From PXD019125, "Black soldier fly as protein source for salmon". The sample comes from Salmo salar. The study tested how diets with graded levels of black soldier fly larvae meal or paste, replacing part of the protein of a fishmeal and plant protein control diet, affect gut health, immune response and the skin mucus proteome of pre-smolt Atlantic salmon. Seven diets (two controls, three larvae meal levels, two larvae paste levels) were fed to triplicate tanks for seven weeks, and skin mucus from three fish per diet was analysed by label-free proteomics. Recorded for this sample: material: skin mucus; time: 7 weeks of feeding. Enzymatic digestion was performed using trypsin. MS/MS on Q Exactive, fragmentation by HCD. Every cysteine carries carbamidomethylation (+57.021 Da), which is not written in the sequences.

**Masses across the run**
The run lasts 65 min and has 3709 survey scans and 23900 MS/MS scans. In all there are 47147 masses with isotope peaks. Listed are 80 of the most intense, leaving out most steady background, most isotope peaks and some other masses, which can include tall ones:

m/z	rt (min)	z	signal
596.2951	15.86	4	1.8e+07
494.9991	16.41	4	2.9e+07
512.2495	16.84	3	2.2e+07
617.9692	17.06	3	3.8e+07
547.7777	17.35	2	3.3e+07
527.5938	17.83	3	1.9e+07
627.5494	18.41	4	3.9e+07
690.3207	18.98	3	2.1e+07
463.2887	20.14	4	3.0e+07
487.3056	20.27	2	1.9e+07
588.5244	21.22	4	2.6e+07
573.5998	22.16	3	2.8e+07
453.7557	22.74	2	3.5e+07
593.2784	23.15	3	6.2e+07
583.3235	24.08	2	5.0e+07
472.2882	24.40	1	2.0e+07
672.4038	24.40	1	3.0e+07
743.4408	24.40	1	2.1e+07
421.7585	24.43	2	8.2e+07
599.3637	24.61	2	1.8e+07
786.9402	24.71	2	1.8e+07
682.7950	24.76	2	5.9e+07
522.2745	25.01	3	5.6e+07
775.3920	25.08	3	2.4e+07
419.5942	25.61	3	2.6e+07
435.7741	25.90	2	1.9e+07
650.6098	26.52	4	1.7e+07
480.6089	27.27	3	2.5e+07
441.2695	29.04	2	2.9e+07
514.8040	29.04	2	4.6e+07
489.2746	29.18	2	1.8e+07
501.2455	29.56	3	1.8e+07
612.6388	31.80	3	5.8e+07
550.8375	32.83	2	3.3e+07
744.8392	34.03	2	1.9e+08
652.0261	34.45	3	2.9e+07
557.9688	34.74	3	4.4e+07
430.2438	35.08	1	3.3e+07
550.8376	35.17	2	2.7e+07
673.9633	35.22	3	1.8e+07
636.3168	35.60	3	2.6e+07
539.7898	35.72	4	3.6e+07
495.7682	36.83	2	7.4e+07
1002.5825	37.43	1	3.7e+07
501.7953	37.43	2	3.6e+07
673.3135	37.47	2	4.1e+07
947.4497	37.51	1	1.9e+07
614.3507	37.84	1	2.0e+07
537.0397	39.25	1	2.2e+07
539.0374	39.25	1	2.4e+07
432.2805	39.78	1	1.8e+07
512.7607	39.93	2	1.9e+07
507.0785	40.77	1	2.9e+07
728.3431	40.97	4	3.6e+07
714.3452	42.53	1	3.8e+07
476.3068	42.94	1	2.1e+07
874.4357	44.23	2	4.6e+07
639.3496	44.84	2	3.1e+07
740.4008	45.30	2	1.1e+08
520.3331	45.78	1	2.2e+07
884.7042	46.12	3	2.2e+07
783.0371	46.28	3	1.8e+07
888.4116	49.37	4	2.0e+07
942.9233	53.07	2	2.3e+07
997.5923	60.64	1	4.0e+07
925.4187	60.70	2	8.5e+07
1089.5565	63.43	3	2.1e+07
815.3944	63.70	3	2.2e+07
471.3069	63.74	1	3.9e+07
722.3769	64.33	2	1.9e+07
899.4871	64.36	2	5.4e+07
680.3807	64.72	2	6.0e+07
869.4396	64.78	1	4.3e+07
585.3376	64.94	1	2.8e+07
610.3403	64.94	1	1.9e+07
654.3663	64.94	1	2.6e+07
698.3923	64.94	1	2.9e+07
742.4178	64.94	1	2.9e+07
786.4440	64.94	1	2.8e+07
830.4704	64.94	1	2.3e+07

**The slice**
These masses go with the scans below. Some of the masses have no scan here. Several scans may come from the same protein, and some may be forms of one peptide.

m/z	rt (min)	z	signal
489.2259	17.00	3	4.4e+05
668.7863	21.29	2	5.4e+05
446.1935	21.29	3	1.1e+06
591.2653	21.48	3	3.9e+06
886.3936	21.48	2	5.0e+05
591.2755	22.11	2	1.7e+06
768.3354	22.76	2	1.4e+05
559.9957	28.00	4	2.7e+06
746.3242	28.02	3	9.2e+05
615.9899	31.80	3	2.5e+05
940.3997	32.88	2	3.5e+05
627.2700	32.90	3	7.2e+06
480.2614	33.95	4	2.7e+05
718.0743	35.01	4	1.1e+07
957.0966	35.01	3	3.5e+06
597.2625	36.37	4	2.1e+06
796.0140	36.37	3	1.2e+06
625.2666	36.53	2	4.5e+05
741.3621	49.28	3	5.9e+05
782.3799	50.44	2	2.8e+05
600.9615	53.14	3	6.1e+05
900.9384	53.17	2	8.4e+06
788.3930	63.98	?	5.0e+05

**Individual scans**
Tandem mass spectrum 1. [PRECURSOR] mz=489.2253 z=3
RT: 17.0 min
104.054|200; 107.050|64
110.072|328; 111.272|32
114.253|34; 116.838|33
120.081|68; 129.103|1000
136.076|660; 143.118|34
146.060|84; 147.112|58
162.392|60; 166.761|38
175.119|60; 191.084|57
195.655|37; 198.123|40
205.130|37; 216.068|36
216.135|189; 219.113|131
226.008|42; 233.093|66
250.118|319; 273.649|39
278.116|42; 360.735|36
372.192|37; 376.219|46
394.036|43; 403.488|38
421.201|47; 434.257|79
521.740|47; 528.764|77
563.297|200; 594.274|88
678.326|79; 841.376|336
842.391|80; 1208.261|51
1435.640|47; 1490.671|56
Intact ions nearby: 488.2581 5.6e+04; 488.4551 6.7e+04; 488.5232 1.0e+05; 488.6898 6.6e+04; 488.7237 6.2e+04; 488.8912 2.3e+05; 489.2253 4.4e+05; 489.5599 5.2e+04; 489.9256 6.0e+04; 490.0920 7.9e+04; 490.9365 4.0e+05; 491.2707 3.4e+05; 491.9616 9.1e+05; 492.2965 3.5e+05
Peak labels: 104.054 (imm(M)), 129.103 (y1-H2O), 136.076 (imm(Y)), 147.112 (y1), 198.123 (int(SK-H2O)), 216.135 (int(SK)), 250.118 (a2), 278.116 (b2), 421.201 (y6(2+)), 434.257 (y3), 528.764 (y8(2+)), 563.297 (y4), 594.274 (y9(2+)), 678.326 (y5), 841.376 (y6)
Candidate: NYMSKYDEMRK isolated at M+1
Confidence: 0.99
Competing matches: none
Source protein: Mannose-specific lectin (LOC106597230, A0A1S3QW80)

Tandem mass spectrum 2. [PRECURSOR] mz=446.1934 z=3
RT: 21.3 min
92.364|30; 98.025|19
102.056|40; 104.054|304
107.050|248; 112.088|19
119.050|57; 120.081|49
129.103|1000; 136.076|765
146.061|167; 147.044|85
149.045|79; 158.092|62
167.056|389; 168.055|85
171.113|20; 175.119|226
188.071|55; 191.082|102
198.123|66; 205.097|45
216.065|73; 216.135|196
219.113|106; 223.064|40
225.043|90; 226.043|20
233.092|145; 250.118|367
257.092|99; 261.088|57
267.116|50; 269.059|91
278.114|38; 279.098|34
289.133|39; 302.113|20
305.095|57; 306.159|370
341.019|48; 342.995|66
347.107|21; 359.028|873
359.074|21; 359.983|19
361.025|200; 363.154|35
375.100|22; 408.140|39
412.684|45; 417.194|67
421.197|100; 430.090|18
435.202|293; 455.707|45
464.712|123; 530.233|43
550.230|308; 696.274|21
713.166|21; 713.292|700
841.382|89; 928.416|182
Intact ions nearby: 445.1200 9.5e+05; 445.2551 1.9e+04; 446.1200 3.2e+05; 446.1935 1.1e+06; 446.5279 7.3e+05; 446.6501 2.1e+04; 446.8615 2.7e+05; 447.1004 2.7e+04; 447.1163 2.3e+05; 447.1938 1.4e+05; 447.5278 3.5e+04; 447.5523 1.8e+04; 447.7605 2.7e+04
Peak labels: 102.056 (imm(E)), 104.054 (imm(M)), 112.088 (imm(R-NH3)), 136.076 (imm(Y)), 158.092 (y1-NH3), 175.119 (y1), 198.123 (int(SK-H2O)), 216.135 (int(SK)), 250.118 (a2), 261.088 (b2-NH3), 278.114 (b2), 279.098 (int(YD)), 289.133 (y2-NH3), 306.159 (y2), 408.140 (int(YDE)), 412.684 (y6-NH3(2+)), 417.194 (y3-H2O), 421.197 (y6(2+)), 435.202 (y3), 455.707 (y7-H2O(2+)), 464.712 (y7(2+)), 530.233 (y8(2+)), 550.230 (y4), 713.292 (y5), 841.382 (y6), 928.416 (y7)
Candidate: NYMSKYDEMR
Confidence: 0.99
Competing matches: none
Source protein: Mannose-specific lectin (LOC106597230, A0A1S3QW80)

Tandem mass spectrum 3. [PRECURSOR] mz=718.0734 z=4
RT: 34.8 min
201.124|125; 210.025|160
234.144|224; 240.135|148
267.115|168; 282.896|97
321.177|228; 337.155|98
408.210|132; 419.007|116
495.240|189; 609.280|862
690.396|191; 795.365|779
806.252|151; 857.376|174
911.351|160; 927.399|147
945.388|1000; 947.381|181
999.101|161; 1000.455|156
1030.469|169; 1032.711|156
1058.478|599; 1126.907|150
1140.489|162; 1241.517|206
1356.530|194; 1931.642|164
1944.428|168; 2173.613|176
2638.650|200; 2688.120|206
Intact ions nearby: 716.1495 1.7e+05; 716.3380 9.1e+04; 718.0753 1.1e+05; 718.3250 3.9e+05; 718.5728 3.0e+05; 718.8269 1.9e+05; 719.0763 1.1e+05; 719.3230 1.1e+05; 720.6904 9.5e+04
Peak labels: 234.144 (y2), 267.115 (a2), 321.177 (y3), 408.210 (y4), 495.240 (y5), 609.280 (y6), 795.365 (y7), 945.388 (b8), 1058.478 (b9), 1241.517 (y11), 1356.530 (y12)
Candidate: MYLHNDGNLVVEKDGEEMWNSSSSK
Confidence: 0.90
Competing matches: none
Source protein: Mannose-specific lectin (LOC106597230, A0A1S3QW80)

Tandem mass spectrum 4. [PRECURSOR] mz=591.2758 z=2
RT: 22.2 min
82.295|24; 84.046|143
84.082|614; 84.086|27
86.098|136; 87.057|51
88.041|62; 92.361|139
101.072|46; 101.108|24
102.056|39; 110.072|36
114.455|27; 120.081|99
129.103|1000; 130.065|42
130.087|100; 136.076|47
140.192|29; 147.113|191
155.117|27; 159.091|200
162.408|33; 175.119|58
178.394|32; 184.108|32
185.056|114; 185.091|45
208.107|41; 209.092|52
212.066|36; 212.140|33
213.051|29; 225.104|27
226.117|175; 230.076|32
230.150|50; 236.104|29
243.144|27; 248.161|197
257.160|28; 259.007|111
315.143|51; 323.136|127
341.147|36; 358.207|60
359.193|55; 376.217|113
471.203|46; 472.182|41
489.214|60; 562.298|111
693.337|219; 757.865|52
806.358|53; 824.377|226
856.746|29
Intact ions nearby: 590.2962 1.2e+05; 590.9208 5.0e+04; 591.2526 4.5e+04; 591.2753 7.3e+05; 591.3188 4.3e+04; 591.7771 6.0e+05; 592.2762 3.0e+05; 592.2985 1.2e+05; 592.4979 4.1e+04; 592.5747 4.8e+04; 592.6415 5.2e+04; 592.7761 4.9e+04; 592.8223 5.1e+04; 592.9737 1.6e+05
Peak labels: 84.046 (imm(Q-NH3)), 84.082 (imm(K-NH3)), 87.057 (imm(N)), 88.041 (a1), 101.072 (imm(Q)), 101.108 (imm(K)), 129.103 (y1-H2O), 130.087 (y1-NH3), 147.113 (y1), 159.091 (imm(W)), 212.066 (b2-H2O), 213.051 (b2-NH3), 230.076 (b2), 230.150 (y2-H2O), 236.104 (b4-H2O(2+)), 248.161 (y2), 341.147 (b3-NH3), 358.207 (y3-H2O), 359.193 (y3-NH3), 376.217 (y3), 471.203 (b4-H2O), 472.182 (b4-NH3), 489.214 (b4), 562.298 (y4), 693.337 (y5), 806.358 (y6-H2O), 824.377 (y6)
Candidate: DNKMMWQTK
Confidence: 0.99
Competing matches: none
Source protein: Mannose-specific lectin (LOC106597230, A0A1S3QW80)

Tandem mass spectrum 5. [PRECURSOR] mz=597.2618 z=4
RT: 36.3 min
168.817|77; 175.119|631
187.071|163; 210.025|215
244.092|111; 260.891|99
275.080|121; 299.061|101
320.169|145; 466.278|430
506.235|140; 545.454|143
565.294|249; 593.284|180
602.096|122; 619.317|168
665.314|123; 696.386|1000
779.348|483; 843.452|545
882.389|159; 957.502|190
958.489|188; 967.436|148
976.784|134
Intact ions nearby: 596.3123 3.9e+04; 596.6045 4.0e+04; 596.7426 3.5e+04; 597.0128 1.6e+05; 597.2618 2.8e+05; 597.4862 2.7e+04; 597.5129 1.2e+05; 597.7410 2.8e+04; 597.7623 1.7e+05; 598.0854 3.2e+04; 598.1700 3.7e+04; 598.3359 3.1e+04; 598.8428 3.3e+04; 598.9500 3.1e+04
Peak labels: 175.119 (y1), 187.071 (b2), 244.092 (int(QD)), 275.080 (int(CN)), 320.169 (int(YR)), 466.278 (y3), 506.235 (b4), 593.284 (int(YRLC)), 619.317 (b5), 696.386 (y5), 779.348 (b6), 843.452 (y6), 957.502 (y7)
Candidate: DAYRLCMQDDCNFVMYKR isolated at M+1
Confidence: 0.98
Competing matches: none
Source protein: Mannose-specific lectin (LOC106597230, A0A1S3QW80)

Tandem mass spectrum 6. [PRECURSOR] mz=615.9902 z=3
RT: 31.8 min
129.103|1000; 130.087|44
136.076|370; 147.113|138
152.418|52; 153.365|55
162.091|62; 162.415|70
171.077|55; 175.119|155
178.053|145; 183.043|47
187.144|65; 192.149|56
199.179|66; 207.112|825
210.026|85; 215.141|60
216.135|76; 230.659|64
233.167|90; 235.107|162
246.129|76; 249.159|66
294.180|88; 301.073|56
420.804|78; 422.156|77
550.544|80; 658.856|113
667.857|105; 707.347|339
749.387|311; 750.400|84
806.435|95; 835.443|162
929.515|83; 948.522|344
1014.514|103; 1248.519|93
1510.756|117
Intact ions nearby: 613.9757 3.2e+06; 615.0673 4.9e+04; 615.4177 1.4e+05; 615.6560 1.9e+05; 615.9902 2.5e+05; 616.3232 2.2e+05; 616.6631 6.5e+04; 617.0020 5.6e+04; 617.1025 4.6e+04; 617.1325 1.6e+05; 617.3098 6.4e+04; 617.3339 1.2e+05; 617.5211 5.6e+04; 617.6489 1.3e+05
Peak labels: 136.076 (imm(Y)), 175.119 (y1), 207.112 (a2), 235.107 (b2), 422.156 (int(YEE)), 658.856 (y10-H2O(2+)), 667.857 (y10(2+)), 707.347 (y5), 749.387 (y11(2+)), 835.443 (y6), 948.522 (y7)
Candidate: SFIYEEKLKQFQER isolated at M+1
Confidence: 0.99
Competing matches: none
Source protein: Eukaryotic translation initiation factor 3 subunit A (LOC106604689, A0A1S3RRZ4)

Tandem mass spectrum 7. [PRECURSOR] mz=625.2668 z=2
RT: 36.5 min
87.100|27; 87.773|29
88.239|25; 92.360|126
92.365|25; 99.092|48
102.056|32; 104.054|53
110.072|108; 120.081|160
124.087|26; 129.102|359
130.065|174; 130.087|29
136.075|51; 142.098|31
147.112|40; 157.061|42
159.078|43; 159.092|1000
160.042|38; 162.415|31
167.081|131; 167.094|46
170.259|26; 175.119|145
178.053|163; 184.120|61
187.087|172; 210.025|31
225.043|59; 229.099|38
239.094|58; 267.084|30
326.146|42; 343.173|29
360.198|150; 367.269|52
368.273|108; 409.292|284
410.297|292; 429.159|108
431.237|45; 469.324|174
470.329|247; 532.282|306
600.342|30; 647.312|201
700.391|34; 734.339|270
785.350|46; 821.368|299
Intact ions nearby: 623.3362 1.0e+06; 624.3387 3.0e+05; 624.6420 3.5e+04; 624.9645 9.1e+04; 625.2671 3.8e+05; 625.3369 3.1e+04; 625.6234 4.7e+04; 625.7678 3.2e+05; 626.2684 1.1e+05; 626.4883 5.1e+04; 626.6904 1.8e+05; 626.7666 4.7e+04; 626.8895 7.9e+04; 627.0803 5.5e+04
Peak labels: 104.054 (imm(M)), 159.092 (imm(W)), 175.119 (y1), 343.173 (y3-NH3), 360.198 (y3), 429.159 (b3), 431.237 (y4), 532.282 (y5), 647.312 (y6), 734.339 (y7), 821.368 (y8)
Candidate: [-17.0265]-QMWSSDTAGQR
Confidence: 0.99
Competing matches: none
Source protein: Mannose-specific lectin (LOC106597230, A0A1S3QW80)

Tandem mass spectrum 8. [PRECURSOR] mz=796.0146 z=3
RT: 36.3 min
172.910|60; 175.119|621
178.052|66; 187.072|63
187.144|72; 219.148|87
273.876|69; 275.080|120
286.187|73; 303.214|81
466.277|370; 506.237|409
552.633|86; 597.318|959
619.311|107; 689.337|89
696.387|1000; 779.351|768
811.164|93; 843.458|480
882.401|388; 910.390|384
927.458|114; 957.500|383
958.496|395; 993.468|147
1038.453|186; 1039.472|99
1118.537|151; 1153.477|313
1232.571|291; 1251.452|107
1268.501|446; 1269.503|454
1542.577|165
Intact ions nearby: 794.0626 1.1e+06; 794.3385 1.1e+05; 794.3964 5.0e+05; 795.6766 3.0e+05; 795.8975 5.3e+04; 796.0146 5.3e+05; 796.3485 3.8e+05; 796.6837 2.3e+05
Peak labels: 175.119 (y1), 187.072 (b2), 275.080 (int(CN)), 286.187 (y2-NH3), 303.214 (y2), 466.277 (y3), 506.237 (b4), 597.318 (y4), 696.387 (y5), 779.351 (b6), 843.458 (y6), 882.401 (a7), 910.390 (b7), 957.500 (y7), 958.496 (y7 13C), 1038.453 (b8), 1153.477 (b9), 1268.501 (b10), 1269.503 (b10 13C), 1542.577 (b12)
Candidate: DAYRLCMQDDCNFVMYKR isolated at M+1
Confidence: 0.99
Competing matches: none
Source protein: Mannose-specific lectin (LOC106597230, A0A1S3QW80)

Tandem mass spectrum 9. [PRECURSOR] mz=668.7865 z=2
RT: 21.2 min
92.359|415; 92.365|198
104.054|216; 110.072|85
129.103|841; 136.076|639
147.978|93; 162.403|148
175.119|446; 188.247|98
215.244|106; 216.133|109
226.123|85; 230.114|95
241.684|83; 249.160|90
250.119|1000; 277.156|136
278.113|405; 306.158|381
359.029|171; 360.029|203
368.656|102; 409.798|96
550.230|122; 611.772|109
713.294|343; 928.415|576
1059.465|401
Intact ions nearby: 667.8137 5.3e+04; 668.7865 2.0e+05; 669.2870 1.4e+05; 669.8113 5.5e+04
The same neutral mass as scan 2, in a different charge state and at about the same time. The peaks in common include that scan's b2, y1, y2, y4, y5 and y7.
Peak labels: 104.054 (imm(M)), 136.076 (imm(Y)), 175.119 (y1), 216.133 (int(SK)), 250.119 (a2), 278.113 (b2), 306.158 (y2), 550.230 (y4), 611.772 (y9(2+)), 713.294 (y5), 928.415 (y7), 1059.465 (y8)
Candidate: NYMSKYDEMR
Confidence: 0.99
Competing matches: none
Source protein: Mannose-specific lectin (LOC106597230, A0A1S3QW80)

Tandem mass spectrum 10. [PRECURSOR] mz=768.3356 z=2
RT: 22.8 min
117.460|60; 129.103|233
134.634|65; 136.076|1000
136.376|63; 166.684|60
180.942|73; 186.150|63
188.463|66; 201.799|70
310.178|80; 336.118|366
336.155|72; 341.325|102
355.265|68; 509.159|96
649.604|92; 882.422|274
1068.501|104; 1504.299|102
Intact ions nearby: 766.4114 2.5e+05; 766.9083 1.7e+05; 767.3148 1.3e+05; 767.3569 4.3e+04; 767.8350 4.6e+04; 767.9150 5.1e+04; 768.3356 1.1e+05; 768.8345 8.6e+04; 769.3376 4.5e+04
Peak labels: 129.103 (y1-H2O), 136.076 (imm(Y)), 310.178 (y2), 336.118 (b3), 882.422 (y7), 1068.501 (y8)
Candidate: GDYMWSNNKEYK isolated at M+1
Confidence: 0.90
Competing matches: none
Source protein: Mannose-specific lectin (LOC106597230, A0A1S3QW80)

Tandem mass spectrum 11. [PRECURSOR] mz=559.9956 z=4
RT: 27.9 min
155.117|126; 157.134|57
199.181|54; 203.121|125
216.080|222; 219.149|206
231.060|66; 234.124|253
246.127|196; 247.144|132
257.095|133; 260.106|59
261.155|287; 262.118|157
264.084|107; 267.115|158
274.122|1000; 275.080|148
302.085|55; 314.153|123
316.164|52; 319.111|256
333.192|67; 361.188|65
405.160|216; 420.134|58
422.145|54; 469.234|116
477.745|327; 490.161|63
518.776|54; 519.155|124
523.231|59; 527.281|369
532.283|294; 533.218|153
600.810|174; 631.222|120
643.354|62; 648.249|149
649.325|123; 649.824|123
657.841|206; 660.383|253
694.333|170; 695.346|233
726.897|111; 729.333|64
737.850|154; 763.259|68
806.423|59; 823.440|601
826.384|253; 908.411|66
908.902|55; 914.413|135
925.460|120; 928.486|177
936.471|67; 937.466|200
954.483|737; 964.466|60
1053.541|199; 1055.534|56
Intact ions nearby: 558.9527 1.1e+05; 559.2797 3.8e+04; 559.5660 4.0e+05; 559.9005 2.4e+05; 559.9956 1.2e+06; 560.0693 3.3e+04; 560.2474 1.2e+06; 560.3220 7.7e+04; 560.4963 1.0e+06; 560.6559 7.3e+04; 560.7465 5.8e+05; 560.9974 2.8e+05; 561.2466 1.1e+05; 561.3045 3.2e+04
Peak labels: 219.149 (int(FV-CO)), 231.060 (int(DD)), 234.124 (int(NF-CO)), 246.127 (a2), 247.144 (int(FV)), 260.106 (int(MQ)), 261.155 (y2), 262.118 (int(NF)), 274.122 (b2), 275.080 (int(CN)), 361.188 (int(NFV)), 405.160 (b3), 420.134 (int(CMQ)), 469.234 (y7-NH3(2+)), 477.745 (y7(2+)), 490.161 (int(MQDD)), 527.281 (y8(2+)), 532.283 (y4), 533.218 (b4), 600.810 (y9(2+)), 631.222 (b5-NH3), 643.354 (y5-NH3), 648.249 (b5), 649.325 (y10-NH3(2+)), 649.824 (y10-NH3(2+) 13C), 657.841 (y10(2+)), 660.383 (y5), 729.333 (y11-NH3(2+)), 737.850 (y11(2+)), 806.423 (y6-NH3), 823.440 (y6), 936.471 (y7-H2O), 937.466 (y7-NH3), 954.483 (y7), 1053.541 (y8)
Candidate: LCMQDDCNFVMYKRDNK
Confidence: 0.99
Competing matches: none
Source protein: Mannose-specific lectin (LOC106597230, A0A1S3QW80)

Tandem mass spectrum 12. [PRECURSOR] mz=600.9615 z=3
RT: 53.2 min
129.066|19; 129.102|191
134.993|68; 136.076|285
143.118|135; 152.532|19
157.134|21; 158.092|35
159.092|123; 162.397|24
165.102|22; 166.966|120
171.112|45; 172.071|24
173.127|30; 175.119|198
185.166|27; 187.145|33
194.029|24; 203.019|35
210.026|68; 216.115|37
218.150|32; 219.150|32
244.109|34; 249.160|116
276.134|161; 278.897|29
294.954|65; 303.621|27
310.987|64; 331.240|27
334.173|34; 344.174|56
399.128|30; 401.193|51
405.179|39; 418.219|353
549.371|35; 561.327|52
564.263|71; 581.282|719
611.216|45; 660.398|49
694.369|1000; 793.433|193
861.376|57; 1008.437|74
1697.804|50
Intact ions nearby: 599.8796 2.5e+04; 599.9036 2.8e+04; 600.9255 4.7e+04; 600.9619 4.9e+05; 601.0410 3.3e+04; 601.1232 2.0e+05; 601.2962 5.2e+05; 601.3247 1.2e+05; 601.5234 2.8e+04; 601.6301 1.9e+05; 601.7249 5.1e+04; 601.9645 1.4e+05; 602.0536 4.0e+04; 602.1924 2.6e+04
Peak labels: 136.076 (imm(Y)), 143.118 (a2), 158.092 (y1-NH3), 159.092 (imm(W)), 171.112 (b2), 172.071 (int(GN)), 175.119 (y1), 216.115 (int(GW-CO)), 244.109 (int(GW)), 276.134 (int(FQ)), 334.173 (int(IYG)), 344.174 (y2-NH3), 401.193 (y3-NH3), 405.179 (int(FQE)), 418.219 (y3), 564.263 (y4-NH3), 581.282 (y4), 694.369 (y5), 793.433 (y6), 861.376 (b8), 1008.437 (b9)
Candidate: AVFQEDGNFVIYGWR
Confidence: 0.99
Competing matches: none
Source protein: Mannose-specific lectin (LOC106597230, A0A1S3QW80)

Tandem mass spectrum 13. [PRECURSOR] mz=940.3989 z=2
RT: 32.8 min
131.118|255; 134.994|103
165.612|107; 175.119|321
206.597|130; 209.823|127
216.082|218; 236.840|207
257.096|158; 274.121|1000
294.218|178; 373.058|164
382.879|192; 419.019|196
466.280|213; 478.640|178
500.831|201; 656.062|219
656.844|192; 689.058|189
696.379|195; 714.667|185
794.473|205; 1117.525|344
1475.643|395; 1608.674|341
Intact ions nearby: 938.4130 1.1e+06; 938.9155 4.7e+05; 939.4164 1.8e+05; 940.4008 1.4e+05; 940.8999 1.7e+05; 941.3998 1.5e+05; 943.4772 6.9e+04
Against scan 11, the neutral mass is about 357.17 Da lighter. Recurring here: that scan's b2. Moved by the same mass: that scan's y4 to 175.119 (y1 here), y6 to 466.280 (y3 here), y8 to 696.379 (y5 here).
Peak labels: 175.119 (y1), 274.121 (b2), 466.280 (y3), 696.379 (y5), 1117.525 (y8), 1475.643 (y11)
Candidate: LCMQDDCNFVMYKR
Confidence: 0.90
Competing matches: none
Source protein: Mannose-specific lectin (LOC106597230, A0A1S3QW80)

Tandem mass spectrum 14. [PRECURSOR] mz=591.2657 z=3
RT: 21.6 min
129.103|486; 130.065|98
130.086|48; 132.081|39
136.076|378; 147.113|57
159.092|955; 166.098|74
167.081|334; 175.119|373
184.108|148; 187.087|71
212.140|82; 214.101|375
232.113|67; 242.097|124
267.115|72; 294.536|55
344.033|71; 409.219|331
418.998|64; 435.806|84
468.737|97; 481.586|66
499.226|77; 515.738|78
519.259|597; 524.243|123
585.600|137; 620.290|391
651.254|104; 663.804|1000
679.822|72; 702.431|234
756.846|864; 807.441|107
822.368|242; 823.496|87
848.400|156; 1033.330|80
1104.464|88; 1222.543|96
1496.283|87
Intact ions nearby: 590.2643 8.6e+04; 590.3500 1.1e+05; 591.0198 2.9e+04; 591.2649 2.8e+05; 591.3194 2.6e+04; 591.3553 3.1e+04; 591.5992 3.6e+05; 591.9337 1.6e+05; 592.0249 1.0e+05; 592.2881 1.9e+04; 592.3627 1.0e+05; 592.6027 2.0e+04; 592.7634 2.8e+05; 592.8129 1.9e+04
Peak labels: 136.076 (imm(Y)), 159.092 (imm(W)), 175.119 (y1), 232.113 (a2), 242.097 (b2-H2O), 409.219 (y3), 468.737 (y8(2+)), 519.259 (y9(2+)), 524.243 (y4), 620.290 (y11(2+)), 663.804 (y12(2+)), 756.846 (y13(2+)), 822.368 (y14(2+)), 848.400 (y7-NH3), 1222.543 (y11-NH3)
Candidate: QMWSSDTAGQRDAYR
Confidence: 0.99
Competing matches: none
Source protein: Mannose-specific lectin (LOC106597230, A0A1S3QW80)

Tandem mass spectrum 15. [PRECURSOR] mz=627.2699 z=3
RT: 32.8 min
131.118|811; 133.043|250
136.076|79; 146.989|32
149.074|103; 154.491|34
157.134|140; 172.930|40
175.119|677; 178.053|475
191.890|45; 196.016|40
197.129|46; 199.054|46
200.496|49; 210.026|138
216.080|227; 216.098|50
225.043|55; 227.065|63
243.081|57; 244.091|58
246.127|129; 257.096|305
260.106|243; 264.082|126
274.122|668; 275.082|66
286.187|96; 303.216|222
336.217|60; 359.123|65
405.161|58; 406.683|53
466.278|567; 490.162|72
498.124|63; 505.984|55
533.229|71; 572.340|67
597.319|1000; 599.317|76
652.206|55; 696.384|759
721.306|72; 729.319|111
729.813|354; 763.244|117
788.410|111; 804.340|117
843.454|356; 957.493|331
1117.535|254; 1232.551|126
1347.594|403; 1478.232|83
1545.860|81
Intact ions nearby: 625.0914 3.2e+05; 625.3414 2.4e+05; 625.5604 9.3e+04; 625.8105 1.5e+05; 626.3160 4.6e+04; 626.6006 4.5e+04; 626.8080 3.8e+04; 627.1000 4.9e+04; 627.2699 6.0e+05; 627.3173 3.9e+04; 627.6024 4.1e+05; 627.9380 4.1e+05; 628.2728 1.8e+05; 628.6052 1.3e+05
The same neutral mass as scan 13, in a different charge state and at about the same time. Shared peaks include scan 13's b2, y1, y3, y5 and y8.
Peak labels: 133.043 (imm(C(cam))), 136.076 (imm(Y)), 175.119 (y1), 216.098 (int(QD-CO)), 244.091 (int(QD)), 246.127 (a2), 260.106 (int(MQ)), 274.122 (b2), 275.082 (int(CN)), 286.187 (y2-NH3), 303.216 (y2), 359.123 (int(QDD)), 405.161 (b3), 466.278 (y3), 490.162 (int(MQDD)), 533.229 (b4), 597.319 (y4), 696.384 (y5), 729.319 (y11-H2O(2+)), 729.813 (y11-NH3(2+)), 843.454 (y6), 957.493 (y7), 1117.535 (y8), 1232.551 (y9), 1347.594 (y10)
Candidate: LCMQDDCNFVMYKR
Confidence: 0.99
Competing matches: none
Source protein: Mannose-specific lectin (LOC106597230, A0A1S3QW80)

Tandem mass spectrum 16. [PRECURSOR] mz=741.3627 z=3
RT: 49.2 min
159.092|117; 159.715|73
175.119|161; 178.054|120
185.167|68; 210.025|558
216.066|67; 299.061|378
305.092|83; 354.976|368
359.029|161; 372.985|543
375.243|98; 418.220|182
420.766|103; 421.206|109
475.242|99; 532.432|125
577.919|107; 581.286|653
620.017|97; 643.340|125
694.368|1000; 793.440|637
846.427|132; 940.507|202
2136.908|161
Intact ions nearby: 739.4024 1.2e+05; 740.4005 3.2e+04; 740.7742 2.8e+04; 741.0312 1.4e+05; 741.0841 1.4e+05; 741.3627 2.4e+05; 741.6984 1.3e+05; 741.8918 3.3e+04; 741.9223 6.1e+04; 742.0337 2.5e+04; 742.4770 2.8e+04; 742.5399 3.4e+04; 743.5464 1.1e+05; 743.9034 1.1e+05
Peak labels: 159.092 (imm(W)), 175.119 (y1), 418.220 (y3), 421.206 (b3), 581.286 (y4), 694.368 (y5), 793.440 (y6), 940.507 (y7)
Candidate: EYKAVFQEDGNFVIYGWR isolated at M+1
Confidence: 0.90
Competing matches: none
Source protein: Mannose-specific lectin (LOC106597230, A0A1S3QW80)

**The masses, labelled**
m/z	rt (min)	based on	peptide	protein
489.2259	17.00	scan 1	NYMSKYDEMRK isolated at M+1	Mannose-specific lectin (A0A1S3QW80)
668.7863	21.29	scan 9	NYMSKYDEMR	Mannose-specific lectin (A0A1S3QW80)
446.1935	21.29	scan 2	NYMSKYDEMR	Mannose-specific lectin (A0A1S3QW80)
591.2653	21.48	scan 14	QMWSSDTAGQRDAYR	Mannose-specific lectin (A0A1S3QW80)
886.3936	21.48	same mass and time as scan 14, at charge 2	QMWSSDTAGQRDAYR	Mannose-specific lectin (A0A1S3QW80)
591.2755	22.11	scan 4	DNKMMWQTK	Mannose-specific lectin (A0A1S3QW80)
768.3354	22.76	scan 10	GDYMWSNNKEYK isolated at M+1	Mannose-specific lectin (A0A1S3QW80)
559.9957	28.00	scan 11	LCMQDDCNFVMYKRDNK	Mannose-specific lectin (A0A1S3QW80)
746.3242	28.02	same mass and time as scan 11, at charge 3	LCMQDDCNFVMYKRDNK	Mannose-specific lectin (A0A1S3QW80)
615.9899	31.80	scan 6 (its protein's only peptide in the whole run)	SFIYEEKLKQFQER isolated at M+1	Eukaryotic translation initiation factor 3 subunit A (A0A1S3RRZ4) (rests on one peptide)
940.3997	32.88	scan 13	LCMQDDCNFVMYKR	Mannose-specific lectin (A0A1S3QW80)
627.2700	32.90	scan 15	LCMQDDCNFVMYKR	Mannose-specific lectin (A0A1S3QW80)
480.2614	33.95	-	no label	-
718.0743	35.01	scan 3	MYLHNDGNLVVEKDGEEMWNSSSSK	Mannose-specific lectin (A0A1S3QW80)
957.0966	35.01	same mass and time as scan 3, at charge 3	MYLHNDGNLVVEKDGEEMWNSSSSK	Mannose-specific lectin (A0A1S3QW80)
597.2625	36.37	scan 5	DAYRLCMQDDCNFVMYKR isolated at M+1	Mannose-specific lectin (A0A1S3QW80)
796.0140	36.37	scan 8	DAYRLCMQDDCNFVMYKR isolated at M+1	Mannose-specific lectin (A0A1S3QW80)
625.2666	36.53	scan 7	[-17.0265]-QMWSSDTAGQR	Mannose-specific lectin (A0A1S3QW80)
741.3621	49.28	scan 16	EYKAVFQEDGNFVIYGWR isolated at M+1	Mannose-specific lectin (A0A1S3QW80)
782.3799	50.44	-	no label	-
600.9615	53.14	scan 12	AVFQEDGNFVIYGWR	Mannose-specific lectin (A0A1S3QW80)
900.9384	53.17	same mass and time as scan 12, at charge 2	AVFQEDGNFVIYGWR	Mannose-specific lectin (A0A1S3QW80)
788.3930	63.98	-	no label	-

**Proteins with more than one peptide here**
- Scans 1, 2, 3, 4, 5, 7, 8, 9, 10, 11, 12, 13, 14, 15 and 16: 12 peptides of Mannose-specific lectin (LOC106597230, A0A1S3QW80). These scans cover residues 4-79 and 90-114 of its 118 residues.